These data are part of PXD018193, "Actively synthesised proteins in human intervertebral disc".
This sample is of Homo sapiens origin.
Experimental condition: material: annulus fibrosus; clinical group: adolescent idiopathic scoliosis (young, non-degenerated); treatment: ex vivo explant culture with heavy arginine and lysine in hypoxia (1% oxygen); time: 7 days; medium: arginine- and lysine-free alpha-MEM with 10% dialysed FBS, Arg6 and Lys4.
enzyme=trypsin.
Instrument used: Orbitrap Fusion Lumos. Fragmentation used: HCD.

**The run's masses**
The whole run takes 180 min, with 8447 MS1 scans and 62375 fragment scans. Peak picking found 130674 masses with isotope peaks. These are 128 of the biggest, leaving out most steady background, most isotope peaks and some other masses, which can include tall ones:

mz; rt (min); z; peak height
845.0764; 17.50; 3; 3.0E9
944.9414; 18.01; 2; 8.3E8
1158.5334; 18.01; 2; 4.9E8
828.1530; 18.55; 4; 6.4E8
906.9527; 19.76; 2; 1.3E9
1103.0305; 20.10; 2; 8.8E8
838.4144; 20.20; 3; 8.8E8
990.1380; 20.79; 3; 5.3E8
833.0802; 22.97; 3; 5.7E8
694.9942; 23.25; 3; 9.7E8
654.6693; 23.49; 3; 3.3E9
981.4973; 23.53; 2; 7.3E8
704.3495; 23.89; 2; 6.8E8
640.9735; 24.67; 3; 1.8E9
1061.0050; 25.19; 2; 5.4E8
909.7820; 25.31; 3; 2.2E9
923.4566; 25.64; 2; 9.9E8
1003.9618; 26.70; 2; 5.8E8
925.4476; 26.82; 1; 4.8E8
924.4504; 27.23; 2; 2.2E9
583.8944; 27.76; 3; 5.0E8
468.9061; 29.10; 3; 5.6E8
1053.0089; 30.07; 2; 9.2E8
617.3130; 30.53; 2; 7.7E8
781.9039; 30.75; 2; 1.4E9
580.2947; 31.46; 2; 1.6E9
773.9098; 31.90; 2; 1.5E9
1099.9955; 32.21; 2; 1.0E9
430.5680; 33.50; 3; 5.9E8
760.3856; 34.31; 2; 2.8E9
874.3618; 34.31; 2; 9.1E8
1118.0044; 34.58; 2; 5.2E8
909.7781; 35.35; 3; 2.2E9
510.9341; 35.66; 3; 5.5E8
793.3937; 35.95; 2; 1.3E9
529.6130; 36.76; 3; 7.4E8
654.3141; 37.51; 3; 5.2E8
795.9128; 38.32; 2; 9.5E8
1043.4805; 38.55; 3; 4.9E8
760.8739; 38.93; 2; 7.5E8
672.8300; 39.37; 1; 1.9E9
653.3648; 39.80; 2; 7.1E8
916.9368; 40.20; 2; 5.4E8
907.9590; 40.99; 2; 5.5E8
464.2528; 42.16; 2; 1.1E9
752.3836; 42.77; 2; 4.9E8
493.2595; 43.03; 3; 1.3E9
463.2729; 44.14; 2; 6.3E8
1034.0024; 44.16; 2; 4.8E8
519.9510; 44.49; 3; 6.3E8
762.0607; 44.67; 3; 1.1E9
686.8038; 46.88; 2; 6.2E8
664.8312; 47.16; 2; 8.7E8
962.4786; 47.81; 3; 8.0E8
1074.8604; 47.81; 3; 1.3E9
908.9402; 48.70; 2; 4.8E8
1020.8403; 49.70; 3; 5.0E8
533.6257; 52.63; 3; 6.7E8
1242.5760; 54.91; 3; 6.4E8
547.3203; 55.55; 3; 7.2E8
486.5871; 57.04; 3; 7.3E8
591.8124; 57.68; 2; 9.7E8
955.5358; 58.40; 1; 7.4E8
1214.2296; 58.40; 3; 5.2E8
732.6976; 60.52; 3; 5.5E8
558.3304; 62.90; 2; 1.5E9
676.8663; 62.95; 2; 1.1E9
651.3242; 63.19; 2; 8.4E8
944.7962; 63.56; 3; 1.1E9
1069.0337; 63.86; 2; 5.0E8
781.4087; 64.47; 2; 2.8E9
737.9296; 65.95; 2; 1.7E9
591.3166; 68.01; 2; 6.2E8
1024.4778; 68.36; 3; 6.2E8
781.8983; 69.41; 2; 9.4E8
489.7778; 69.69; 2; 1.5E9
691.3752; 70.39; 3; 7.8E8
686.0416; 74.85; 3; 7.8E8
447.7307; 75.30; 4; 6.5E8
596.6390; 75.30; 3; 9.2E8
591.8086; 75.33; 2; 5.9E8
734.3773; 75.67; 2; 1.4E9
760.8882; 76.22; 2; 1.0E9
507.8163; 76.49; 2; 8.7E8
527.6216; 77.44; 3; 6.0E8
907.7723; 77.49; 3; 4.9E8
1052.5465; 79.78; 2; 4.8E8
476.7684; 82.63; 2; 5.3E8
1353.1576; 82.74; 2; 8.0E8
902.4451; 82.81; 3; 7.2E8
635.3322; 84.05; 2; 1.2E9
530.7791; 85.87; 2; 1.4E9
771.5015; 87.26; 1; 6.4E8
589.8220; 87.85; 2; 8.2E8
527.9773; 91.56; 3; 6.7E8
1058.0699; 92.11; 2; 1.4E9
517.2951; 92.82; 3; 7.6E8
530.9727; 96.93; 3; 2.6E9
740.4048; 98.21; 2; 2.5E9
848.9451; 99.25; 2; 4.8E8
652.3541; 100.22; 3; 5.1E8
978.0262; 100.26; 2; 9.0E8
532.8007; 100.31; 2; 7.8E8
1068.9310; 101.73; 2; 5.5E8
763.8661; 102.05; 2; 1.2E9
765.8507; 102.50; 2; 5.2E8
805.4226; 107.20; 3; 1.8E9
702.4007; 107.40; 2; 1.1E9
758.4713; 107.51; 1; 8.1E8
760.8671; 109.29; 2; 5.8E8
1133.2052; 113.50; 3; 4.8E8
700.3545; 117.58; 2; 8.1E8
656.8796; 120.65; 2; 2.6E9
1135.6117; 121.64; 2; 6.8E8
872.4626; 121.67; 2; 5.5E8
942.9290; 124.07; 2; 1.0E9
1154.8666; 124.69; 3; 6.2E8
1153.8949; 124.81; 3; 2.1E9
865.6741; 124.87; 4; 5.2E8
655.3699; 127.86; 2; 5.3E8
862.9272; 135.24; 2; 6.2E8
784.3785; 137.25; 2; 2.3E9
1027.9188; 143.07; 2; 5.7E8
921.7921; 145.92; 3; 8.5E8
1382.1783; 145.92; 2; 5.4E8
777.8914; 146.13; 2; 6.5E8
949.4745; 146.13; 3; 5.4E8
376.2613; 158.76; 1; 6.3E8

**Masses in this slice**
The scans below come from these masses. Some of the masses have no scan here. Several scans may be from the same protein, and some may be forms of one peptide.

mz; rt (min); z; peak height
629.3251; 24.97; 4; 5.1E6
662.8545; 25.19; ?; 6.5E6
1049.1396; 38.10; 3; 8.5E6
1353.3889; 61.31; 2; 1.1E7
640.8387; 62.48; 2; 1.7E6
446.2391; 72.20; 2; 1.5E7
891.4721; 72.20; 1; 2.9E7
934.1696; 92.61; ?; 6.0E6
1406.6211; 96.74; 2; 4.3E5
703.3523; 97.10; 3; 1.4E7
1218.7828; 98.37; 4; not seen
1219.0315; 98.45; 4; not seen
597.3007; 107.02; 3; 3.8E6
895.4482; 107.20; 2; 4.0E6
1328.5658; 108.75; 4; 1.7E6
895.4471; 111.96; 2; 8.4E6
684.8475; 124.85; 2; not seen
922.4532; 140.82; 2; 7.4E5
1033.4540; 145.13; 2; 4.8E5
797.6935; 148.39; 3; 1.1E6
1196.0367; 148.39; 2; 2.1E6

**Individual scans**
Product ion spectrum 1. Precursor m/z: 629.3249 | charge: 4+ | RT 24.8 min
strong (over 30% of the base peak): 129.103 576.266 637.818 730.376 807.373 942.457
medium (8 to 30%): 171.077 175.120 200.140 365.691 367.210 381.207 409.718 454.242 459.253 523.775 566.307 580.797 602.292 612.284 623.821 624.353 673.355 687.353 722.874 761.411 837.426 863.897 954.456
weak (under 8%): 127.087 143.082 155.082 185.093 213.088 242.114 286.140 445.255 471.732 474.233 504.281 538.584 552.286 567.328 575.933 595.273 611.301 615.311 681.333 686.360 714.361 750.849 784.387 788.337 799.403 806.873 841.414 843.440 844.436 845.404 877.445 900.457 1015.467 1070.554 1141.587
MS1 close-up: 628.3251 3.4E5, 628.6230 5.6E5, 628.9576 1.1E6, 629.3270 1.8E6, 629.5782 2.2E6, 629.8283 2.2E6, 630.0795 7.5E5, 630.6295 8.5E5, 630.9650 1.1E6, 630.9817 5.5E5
Identified fragments: no assignments
Call: unassigned

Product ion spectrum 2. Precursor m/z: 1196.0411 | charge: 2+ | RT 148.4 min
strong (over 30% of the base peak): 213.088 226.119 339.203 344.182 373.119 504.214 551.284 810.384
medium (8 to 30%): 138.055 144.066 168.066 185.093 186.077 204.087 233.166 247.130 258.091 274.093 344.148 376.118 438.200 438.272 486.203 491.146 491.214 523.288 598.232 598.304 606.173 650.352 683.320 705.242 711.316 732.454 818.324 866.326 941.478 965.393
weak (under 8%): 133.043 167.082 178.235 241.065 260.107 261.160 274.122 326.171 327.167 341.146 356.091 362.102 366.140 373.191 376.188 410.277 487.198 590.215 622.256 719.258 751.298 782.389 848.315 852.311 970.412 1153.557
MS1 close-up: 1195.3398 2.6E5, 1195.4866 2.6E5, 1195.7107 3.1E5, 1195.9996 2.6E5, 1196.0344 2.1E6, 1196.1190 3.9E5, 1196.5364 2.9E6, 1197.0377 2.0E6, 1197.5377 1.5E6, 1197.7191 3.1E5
Identified fragments:
ion	m/z
imm C(cam)	133.043
a2	233.166
y2	247.130
b2	261.160
y3-H2O	326.171
PQI internal	339.203
DPQ internal	341.146
IDD internal	344.148
y3	344.182
DDM internal	362.102
C[Carbamidomethyl]PD internal	373.119
VLC[Carbamidomethyl] internal	373.191
DME internal	376.118
b3	376.188
PDPQ internal	438.200
PQIV internal	438.272
y4-H2O	486.203
DDME internal	491.146
b4	491.214
y4	504.214
PDPQI internal	551.284
PQIVC[Carbamidomethyl] internal	598.304
b5	622.256
PDPQIV internal	650.352
b6	751.298
b7-H2O	848.315
b7	866.326
y8	941.478
b8	965.393
y10	1153.557
Call: FIDDMEDVLC[Carbamidomethyl]PDPQIVC[Carbamidomethyl]PDL
Probability correct: 99%
From: Collagen alpha-2(VI) chain (COL6A2, P12110)

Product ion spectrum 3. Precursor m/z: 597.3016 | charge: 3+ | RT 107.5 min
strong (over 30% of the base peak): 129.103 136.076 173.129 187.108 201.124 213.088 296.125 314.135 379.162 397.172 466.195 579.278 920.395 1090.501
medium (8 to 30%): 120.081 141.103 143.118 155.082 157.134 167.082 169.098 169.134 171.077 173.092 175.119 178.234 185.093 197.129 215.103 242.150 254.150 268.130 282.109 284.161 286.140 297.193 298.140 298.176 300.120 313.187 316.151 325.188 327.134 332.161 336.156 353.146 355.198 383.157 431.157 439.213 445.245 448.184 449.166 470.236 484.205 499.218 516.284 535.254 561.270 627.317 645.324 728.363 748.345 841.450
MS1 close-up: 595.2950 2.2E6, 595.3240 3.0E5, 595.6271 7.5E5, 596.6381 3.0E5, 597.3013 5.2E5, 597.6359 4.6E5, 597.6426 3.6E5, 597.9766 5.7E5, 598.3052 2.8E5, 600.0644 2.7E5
Identified fragments:
ion	m/z
imm F	120.081
y1-H2O	129.103
a2	187.108
b2	215.103
b3-H2O	298.140
b3	316.151
y3	470.236
y5	748.345
y7	920.395
y9	1090.501
Call: DVTVTAIGIGDMFH[Carbamidomethyl]EK
Probability correct: 35%
Alternative assignments: DVTVTAIGIGDMFHE[Carbamidomethyl]K - 5%
Localization is not certain.
From: Collagen alpha-2(VI) chain (COL6A2, P12110), if the peptide is right

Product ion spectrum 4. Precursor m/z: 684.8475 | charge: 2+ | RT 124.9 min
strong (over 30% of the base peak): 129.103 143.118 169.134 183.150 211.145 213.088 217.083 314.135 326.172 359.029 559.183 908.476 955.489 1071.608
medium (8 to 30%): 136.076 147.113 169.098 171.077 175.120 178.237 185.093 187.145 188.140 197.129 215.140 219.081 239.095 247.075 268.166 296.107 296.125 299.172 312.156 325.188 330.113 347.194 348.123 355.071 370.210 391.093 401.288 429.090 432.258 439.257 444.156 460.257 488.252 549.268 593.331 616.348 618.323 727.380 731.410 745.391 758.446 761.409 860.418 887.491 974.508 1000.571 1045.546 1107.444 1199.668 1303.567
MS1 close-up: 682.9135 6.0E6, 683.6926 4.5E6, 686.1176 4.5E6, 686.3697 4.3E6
Identified fragments:
ion	m/z
y1-H2O	129.103
y1	147.113
a2	219.081
b2	247.075
b3-H2O	330.113
y3	347.194
b3	348.123
y11-H2O++	618.323
y7	761.409
y8	908.476
Call: N[Deamidated]MTLFSDLVAEK
Probability correct: 35%
From: Collagen alpha-2(VI) chain (COL6A2, P12110), if the peptide is right

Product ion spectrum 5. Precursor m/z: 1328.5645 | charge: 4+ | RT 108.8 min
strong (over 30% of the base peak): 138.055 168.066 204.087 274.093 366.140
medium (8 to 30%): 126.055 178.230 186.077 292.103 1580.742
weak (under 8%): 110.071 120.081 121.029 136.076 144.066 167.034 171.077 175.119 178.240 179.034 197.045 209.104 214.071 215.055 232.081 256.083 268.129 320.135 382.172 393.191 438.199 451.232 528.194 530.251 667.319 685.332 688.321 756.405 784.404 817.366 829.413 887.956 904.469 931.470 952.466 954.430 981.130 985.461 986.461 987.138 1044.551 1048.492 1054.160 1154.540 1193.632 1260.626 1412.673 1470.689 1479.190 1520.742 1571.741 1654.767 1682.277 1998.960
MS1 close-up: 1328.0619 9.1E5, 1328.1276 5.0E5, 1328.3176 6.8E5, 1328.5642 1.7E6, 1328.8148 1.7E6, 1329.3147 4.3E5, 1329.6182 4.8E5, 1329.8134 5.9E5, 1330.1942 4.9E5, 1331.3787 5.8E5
Identified fragments:
ion	m/z
imm H	110.071
imm F	120.081
HexNAc fragment oxonium	138.055
HexNAc fragment oxonium	144.066
HexNAc-2H2O oxonium	168.066
y1	175.119
HexNAc-H2O oxonium	186.077
HexNAc oxonium	204.087
b2	209.104
b3-H2O	320.135
HexHexNAc oxonium	366.140
y3	393.191
b4	451.232
Hex2HexNAc oxonium	528.194
y4	530.251
b6-H2O	667.319
b6	685.332
y6	688.321
a7	756.405
b7	784.404
y7	817.366
b8	931.470
y8	954.430
Y0+++	986.461
b9	1044.551
Y1+++	1054.160
y10	1154.540
b11	1260.626
Y0++	1479.190
Y1++	1580.742
Y2++	1682.277
Call: HAELSFVFLTDGVTGNDSLHESAHSMR, glycosylated (about 2353 Da of glycan, composition uncertain), taking the precursor as the M+1 isotope peak
Probability correct: 90%
From: Collagen alpha-2(VI) chain (COL6A2, P12110)

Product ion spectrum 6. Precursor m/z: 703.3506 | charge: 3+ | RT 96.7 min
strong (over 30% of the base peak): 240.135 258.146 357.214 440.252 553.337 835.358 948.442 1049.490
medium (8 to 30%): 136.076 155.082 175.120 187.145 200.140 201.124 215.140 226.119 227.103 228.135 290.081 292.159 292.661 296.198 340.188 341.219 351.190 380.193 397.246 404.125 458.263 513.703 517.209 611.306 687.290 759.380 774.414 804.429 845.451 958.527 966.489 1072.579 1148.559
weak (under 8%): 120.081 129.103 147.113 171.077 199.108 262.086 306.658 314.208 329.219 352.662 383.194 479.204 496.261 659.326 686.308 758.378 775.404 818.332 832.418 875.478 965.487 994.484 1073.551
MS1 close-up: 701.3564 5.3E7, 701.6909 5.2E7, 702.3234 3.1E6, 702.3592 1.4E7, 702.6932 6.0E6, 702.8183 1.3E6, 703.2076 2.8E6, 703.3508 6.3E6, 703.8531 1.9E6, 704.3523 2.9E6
Identified fragments:
ion	m/z
imm F	120.081
y1-H2O	129.103
y1	147.113
a2	262.086
b2	290.081
b3	404.125
b4	517.209
y6	774.414
y7	845.451
y8	958.527
y9	1072.579
Call: C[Carbamidomethyl]ENLIMFQNLANEEVRK
Probability correct: 90%
From: Matrilin-2 (MATN2, O00339)

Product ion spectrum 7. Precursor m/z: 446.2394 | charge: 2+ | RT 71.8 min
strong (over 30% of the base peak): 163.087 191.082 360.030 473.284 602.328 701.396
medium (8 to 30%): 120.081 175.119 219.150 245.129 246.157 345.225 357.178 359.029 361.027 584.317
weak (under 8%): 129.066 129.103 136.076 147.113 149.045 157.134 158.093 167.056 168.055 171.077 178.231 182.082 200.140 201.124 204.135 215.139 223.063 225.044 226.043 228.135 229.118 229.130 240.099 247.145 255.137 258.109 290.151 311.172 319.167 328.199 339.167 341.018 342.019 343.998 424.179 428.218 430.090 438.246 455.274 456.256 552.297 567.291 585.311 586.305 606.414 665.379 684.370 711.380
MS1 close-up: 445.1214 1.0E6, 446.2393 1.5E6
Identified fragments:
ion	m/z
imm F	120.081
y1-NH3	158.093
a1	163.087
y1	175.119
b1	191.082
QV-CO internal	200.140
VE-CO internal	201.124
QV internal	228.135
VE internal	229.118
y2-NH3	229.130
EQ-H2O internal	240.099
y2	246.157
EQ internal	258.109
b2	290.151
y3-NH3	328.199
VEQ-H2O internal	339.167
y3	345.225
VEQ internal	357.178
EQVA internal	428.218
y4-H2O	455.274
y4-NH3	456.256
y4	473.284
y5-H2O	584.317
y5	602.328
y6-NH3	684.370
y6	701.396
Call: [Carbamyl]-FVEQVAR
Probability correct: 90%
From: Collagen alpha-2(VI) chain (COL6A2, P12110)

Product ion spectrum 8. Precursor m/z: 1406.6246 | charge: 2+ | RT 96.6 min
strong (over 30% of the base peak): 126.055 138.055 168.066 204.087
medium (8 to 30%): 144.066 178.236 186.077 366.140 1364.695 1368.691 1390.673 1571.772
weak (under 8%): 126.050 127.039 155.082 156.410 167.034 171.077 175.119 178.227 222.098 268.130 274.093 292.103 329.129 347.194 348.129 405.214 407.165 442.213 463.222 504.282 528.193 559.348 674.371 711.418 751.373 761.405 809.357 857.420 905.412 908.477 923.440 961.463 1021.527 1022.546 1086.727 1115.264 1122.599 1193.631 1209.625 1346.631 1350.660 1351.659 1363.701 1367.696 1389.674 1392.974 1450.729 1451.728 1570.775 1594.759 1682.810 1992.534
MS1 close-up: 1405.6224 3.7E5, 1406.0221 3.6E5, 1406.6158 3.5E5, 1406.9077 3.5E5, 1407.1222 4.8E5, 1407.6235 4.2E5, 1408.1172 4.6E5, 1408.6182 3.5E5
Identified fragments:
ion	m/z
HexNAc fragment oxonium	138.055
HexNAc fragment oxonium	144.066
HexNAc-2H2O oxonium	168.066
HexNAc-H2O oxonium	186.077
HexNAc oxonium	204.087
b3-H2O	329.129
y3	347.194
HexHexNAc oxonium	366.140
b4-H2O	442.213
LFSD internal	463.222
Hex2HexNAc oxonium	528.193
y5	559.348
y6	674.371
y7	761.405
b7	809.357
b8-NH3	905.412
y8	908.477
y10	1122.599
Y0	1367.696
Y0 iso1	1368.691
Y1	1570.775
Call: NMTLFSDLVAEK carrying about 1445 Da of N-glycan of unsettled composition
Probability correct: 90%
From: Collagen alpha-2(VI) chain (COL6A2, P12110)

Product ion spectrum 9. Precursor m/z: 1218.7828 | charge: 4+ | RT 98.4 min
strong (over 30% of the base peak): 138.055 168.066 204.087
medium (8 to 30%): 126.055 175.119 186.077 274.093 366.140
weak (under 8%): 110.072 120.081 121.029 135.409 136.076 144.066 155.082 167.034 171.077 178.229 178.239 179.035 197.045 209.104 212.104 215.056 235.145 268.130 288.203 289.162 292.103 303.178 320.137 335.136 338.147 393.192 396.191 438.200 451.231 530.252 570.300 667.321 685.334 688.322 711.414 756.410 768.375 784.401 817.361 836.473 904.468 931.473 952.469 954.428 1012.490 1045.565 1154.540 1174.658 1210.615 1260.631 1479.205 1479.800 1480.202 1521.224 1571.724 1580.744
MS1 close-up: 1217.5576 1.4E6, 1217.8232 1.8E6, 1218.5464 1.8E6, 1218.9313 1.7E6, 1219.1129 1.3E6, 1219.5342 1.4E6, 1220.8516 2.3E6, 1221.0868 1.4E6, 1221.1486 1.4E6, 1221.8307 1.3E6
Identified fragments:
ion	m/z
imm H	110.072
imm F	120.081
HexNAc fragment oxonium	138.055
HexNAc fragment oxonium	144.066
HexNAc-2H2O oxonium	168.066
y1	175.119
HexNAc-H2O oxonium	186.077
HexNAc oxonium	204.087
b2	209.104
b3-H2O	320.137
b3	338.147
HexHexNAc oxonium	366.140
y3	393.192
b4	451.231
y4	530.252
b6-H2O	667.321
b6	685.334
y6	688.322
a7	756.410
b7	784.401
y7	817.361
b8	931.473
y8	954.428
y10	1154.540
b11	1260.631
Y0++	1479.205
Y1++	1580.744
Call: HAELSFVFLTDGVTGNDSLHESAHSMR with an N-glycan of about 1915 Da, composition not settled
Probability correct: 90%
From: Collagen alpha-2(VI) chain (COL6A2, P12110)

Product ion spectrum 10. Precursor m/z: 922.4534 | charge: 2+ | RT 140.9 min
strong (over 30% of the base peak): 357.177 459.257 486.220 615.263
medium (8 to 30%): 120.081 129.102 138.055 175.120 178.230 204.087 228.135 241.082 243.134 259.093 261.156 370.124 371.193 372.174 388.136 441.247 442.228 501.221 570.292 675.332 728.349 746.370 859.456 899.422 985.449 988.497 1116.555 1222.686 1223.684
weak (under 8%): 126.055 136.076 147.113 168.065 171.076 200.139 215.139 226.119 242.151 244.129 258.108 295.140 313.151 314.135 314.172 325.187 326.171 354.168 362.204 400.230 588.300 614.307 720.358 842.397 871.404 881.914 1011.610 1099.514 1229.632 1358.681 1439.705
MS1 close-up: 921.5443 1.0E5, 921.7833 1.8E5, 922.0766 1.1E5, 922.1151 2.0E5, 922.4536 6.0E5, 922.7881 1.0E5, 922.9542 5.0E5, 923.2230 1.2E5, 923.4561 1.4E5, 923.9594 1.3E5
Identified fragments:
ion	m/z
y1-H2O	129.102
y1	147.113
a2	200.139
IE-CO internal	215.139
b2	228.135
EE-H2O internal	241.082
LQ internal	242.151
IE internal	243.134
y2-NH3	244.129
QE internal	258.108
EE internal	259.093
y2	261.156
PTN-H2O internal	295.140
PTN internal	313.151
SEP internal	314.135
EIA internal	314.172
IEE-H2O internal	354.168
b3	357.177
y3	362.204
EEE-H2O internal	370.124
ELQ internal	371.193
IEE internal	372.174
EEE internal	388.136
y4-H2O	441.247
y4-NH3	442.228
y4	459.257
b4	486.220
IEEE internal	501.221
y5-H2O	570.292
y5	588.300
b5	615.263
y6	675.332
b6	728.349
y7	746.370
y8	859.456
b8	985.449
y9	988.497
y10	1116.555
y11	1229.632
y12	1358.681
Call: [Carbamyl]-AIEEELQEIASEPTNK
Probability correct: 90%
From: Matrilin-2 (MATN2, O00339)

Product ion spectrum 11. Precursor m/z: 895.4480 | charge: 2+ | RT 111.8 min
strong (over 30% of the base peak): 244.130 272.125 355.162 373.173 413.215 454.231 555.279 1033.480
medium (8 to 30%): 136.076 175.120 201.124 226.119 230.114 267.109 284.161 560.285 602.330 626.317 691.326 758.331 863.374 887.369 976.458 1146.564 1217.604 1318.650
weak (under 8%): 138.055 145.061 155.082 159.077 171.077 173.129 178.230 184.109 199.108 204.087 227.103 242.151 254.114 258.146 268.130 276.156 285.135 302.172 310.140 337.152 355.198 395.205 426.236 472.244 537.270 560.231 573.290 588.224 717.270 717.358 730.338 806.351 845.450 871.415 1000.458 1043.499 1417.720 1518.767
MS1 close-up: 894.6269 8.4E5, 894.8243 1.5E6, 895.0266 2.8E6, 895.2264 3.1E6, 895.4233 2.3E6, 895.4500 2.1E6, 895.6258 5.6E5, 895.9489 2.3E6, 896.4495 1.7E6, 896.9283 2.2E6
Identified fragments:
ion	m/z
a1	145.061
VT-CO internal	173.129
VT internal	201.124
AIG internal	242.151
a2	244.130
b2-H2O	254.114
y2-H2O	258.146
HE internal	267.109
b2	272.125
y2	276.156
TVT-H2O internal	284.161
FH internal	285.135
TVT internal	302.172
b3-H2O	355.162
b3	373.173
y3-H2O	395.205
y3	413.215
b4-H2O	454.231
b4	472.244
b5-H2O	555.279
y4	560.285
b5	573.290
b6-H2O	626.317
y5	691.326
y6	806.351
y7	863.374
y8	976.458
y9	1033.480
y10	1146.564
y11	1217.604
y12	1318.650
y13	1417.720
y14	1518.767
Call: [Carbamidomethyl]-DVTVTAIGIGDMFHEK
Probability correct: 70%
From: Collagen alpha-2(VI) chain (COL6A2, P12110), if the peptide is right

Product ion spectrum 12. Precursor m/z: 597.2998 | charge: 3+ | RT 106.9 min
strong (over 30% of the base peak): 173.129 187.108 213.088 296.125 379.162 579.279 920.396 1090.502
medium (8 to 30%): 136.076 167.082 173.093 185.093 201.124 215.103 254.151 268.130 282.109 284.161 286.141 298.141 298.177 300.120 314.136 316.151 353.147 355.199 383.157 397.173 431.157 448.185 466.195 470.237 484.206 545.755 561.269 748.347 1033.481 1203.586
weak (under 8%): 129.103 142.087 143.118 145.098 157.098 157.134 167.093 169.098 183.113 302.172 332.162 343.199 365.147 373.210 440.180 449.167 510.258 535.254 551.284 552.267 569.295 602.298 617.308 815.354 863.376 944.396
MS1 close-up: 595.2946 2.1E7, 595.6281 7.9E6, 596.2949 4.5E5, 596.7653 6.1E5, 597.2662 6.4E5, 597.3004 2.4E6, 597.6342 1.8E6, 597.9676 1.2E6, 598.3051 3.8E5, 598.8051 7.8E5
Identified fragments:
ion	m/z
y1-H2O	129.103
a2	187.108
b2	215.103
TVT-H2O internal	284.161
IGD internal	286.141
b3-H2O	298.141
TVT internal	302.172
b3	316.151
TAIG internal	343.199
TVTA internal	373.210
y3	470.237
y9++	545.755
b6-H2O	569.295
y10++	602.298
y4	617.308
y5	748.347
y6	863.376
y7	920.396
y8	1033.481
y9	1090.502
y10	1203.586
Call: DVTVTAIGIGDMFH[Carbamidomethyl]EK
Probability correct: 60%
Alternative assignments: DVTVTAIGIGDMFHE[Carbamidomethyl]K - 10%
Localization is not certain.
From: Collagen alpha-2(VI) chain (COL6A2, P12110), if the peptide is right

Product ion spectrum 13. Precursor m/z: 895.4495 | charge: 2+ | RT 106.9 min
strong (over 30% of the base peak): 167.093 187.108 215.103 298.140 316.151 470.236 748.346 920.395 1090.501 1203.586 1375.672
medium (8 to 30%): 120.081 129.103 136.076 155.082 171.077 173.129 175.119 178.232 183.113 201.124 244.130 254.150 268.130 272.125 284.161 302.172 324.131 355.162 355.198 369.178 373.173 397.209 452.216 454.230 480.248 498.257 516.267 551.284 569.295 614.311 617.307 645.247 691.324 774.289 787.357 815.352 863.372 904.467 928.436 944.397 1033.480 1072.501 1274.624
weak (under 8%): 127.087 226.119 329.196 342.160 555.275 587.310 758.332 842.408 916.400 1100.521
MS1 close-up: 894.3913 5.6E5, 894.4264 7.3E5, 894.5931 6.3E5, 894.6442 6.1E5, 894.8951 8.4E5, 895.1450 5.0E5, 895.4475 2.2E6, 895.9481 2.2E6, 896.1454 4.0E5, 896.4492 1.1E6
Identified fragments:
ion	m/z
imm F	120.081
y1-H2O	129.103
VT-CO internal	173.129
VT-H2O internal	183.113
a2	187.108
VT internal	201.124
b2	215.103
TVT-H2O internal	284.161
b3-H2O	298.140
TVT internal	302.172
b3	316.151
H[Carbamidomethyl]E internal	324.131
FH[Carbamidomethyl] internal	342.160
b4-H2O	397.209
y3	470.236
b5-H2O	498.257
b5	516.267
b6-H2O	569.295
b6	587.310
y4	617.307
y5	748.346
y6	863.372
y7	920.395
y8	1033.480
y9	1090.501
y10	1203.586
y11	1274.624
y12	1375.672
Call: DVTVTAIGIGDMFH[Carbamidomethyl]EK
Probability correct: 60%
Alternative assignments: DVTVTAIGIGDMFHE[Carbamidomethyl]K - 15%
Localization is not certain.
From: Collagen alpha-2(VI) chain (COL6A2, P12110), if the peptide is right

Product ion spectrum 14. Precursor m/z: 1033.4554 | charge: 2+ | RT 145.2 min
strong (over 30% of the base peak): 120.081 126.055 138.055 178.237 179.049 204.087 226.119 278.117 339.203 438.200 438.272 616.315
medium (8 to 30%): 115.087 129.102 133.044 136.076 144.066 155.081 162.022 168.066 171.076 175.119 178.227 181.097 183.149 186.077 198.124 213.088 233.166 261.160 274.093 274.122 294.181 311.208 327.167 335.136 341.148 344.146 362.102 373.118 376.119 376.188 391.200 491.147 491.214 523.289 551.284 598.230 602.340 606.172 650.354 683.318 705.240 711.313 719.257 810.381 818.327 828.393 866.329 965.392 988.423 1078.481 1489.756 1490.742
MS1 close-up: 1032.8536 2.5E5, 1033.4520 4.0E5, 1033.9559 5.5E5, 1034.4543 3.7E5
Against scan 2, this peptide measures about 325.17 Da lighter. Shared peaks include that scan's b2, b3, b4, b7 and b8. Shifted by that mass: that scan's y8 to 616.315 (y5 here), y10 to 828.393 (y7 here).
Identified fragments:
ion	m/z
imm F	120.081
imm C(cam)	133.044
y1	179.049
a2	233.166
b2	261.160
y2	278.117
PQI internal	339.203
DPQ internal	341.148
IDD internal	344.146
DDM internal	362.102
C[Carbamidomethyl]PD internal	373.118
DME internal	376.119
b3	376.188
y3	391.200
PDPQ internal	438.200
PQIV internal	438.272
DDME internal	491.147
b4	491.214
PDPQI internal	551.284
y5	616.315
PDPQIV internal	650.354
y7-H2O	810.381
y7	828.393
b7	866.329
b8	965.392
y8	988.423
b9	1078.481
Call: FIDDMEDVLC[Carbamidomethyl]PDPQIVC[Carbamidomethyl]
Probability correct: 99%
From: Collagen alpha-2(VI) chain (COL6A2, P12110)

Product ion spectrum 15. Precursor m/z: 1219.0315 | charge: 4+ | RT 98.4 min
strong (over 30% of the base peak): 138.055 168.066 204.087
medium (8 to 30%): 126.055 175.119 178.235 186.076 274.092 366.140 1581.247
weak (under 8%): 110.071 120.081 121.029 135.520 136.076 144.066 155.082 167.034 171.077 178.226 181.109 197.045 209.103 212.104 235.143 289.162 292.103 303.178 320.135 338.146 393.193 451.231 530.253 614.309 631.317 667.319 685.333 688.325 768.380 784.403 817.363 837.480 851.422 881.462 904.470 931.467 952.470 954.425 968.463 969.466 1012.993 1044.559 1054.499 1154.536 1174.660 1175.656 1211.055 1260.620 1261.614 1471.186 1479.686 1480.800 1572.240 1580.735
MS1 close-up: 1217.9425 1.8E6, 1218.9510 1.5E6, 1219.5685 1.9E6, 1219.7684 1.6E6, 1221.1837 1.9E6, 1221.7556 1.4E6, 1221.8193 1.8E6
Identified fragments: no assignments
Call: unknown

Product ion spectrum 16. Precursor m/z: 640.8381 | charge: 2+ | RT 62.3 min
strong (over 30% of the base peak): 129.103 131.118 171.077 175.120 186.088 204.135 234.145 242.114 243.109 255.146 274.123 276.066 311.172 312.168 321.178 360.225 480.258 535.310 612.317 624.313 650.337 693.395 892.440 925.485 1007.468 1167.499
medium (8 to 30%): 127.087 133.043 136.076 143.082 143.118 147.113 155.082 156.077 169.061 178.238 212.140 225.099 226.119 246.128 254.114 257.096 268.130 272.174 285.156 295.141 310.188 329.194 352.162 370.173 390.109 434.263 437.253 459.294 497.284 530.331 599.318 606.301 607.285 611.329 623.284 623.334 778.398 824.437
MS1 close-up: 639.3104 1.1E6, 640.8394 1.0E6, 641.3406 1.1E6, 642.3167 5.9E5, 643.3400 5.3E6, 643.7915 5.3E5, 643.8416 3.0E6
Identified fragments:
ion	m/z
y1-H2O	129.103
imm Y	136.076
y1	147.113
b2-NH3	169.061
b2	186.088
y2	204.135
b3-H2O	225.099
b3	243.109
NGI internal	285.156
y4	360.225
y5	459.294
y6	530.331
y7	693.395
y8	824.437
y9	925.485
Call: ANGITMYAVGVGK
Probability correct: 99%
From: Matrilin-2 (MATN2, O00339)

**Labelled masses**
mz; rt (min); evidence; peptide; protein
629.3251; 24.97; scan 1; not assigned; -
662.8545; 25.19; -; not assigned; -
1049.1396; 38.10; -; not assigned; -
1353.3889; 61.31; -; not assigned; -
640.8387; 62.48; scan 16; ANGITMYAVGVGK; MATN2
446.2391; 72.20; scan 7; [Carbamyl]-FVEQVAR; COL6A2
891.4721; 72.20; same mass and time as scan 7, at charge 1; [Carbamyl]-FVEQVAR; COL6A2
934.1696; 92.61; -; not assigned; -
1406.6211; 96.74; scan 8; NMTLFSDLVAEK, glycosylated (about 1445 Da of glycan, composition uncertain); COL6A2
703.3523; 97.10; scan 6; C[Carbamidomethyl]ENLIMFQNLANEEVRK; MATN2
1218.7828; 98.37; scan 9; HAELSFVFLTDGVTGNDSLHESAHSMR with an N-glycan of about 1915 Da, composition not settled; COL6A2
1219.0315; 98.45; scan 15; not assigned; -
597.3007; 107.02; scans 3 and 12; DVTVTAIGIGDMFH[Carbamidomethyl]EK (uncertain); COL6A2, if the peptide is right
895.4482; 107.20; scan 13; DVTVTAIGIGDMFH[Carbamidomethyl]EK (uncertain); COL6A2, if the peptide is right
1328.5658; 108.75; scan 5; HAELSFVFLTDGVTGNDSLHESAHSMR carrying about 2353 Da of N-glycan of unsettled composition, taking the precursor as the M+1 isotope peak; COL6A2
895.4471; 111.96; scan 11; [Carbamidomethyl]-DVTVTAIGIGDMFHEK (uncertain); COL6A2, if the peptide is right
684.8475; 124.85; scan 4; N[Deamidated]MTLFSDLVAEK (only a guess); COL6A2, if the peptide is right
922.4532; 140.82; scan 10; [Carbamyl]-AIEEELQEIASEPTNK; MATN2
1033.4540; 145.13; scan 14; FIDDMEDVLC[Carbamidomethyl]PDPQIVC[Carbamidomethyl]; COL6A2
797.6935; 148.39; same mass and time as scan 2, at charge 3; FIDDMEDVLC[Carbamidomethyl]PDPQIVC[Carbamidomethyl]PDL; COL6A2
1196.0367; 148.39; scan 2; FIDDMEDVLC[Carbamidomethyl]PDPQIVC[Carbamidomethyl]PDL; COL6A2

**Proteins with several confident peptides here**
- Scans 2, 5, 7, 8, 9 and 14: 5 peptides of Collagen alpha-2(VI) chain (COL6A2, P12110). These scans cover residues 785-816, 855-861 and 939-965 of its 1019 residues. Scans 3, 4, 11, 12 and 13 may belong here too.
- Scans 6, 10 and 16: 3 peptides of Matrilin-2 (MATN2, O00339). These scans cover residues 784-812 and 918-934 of its 956 residues.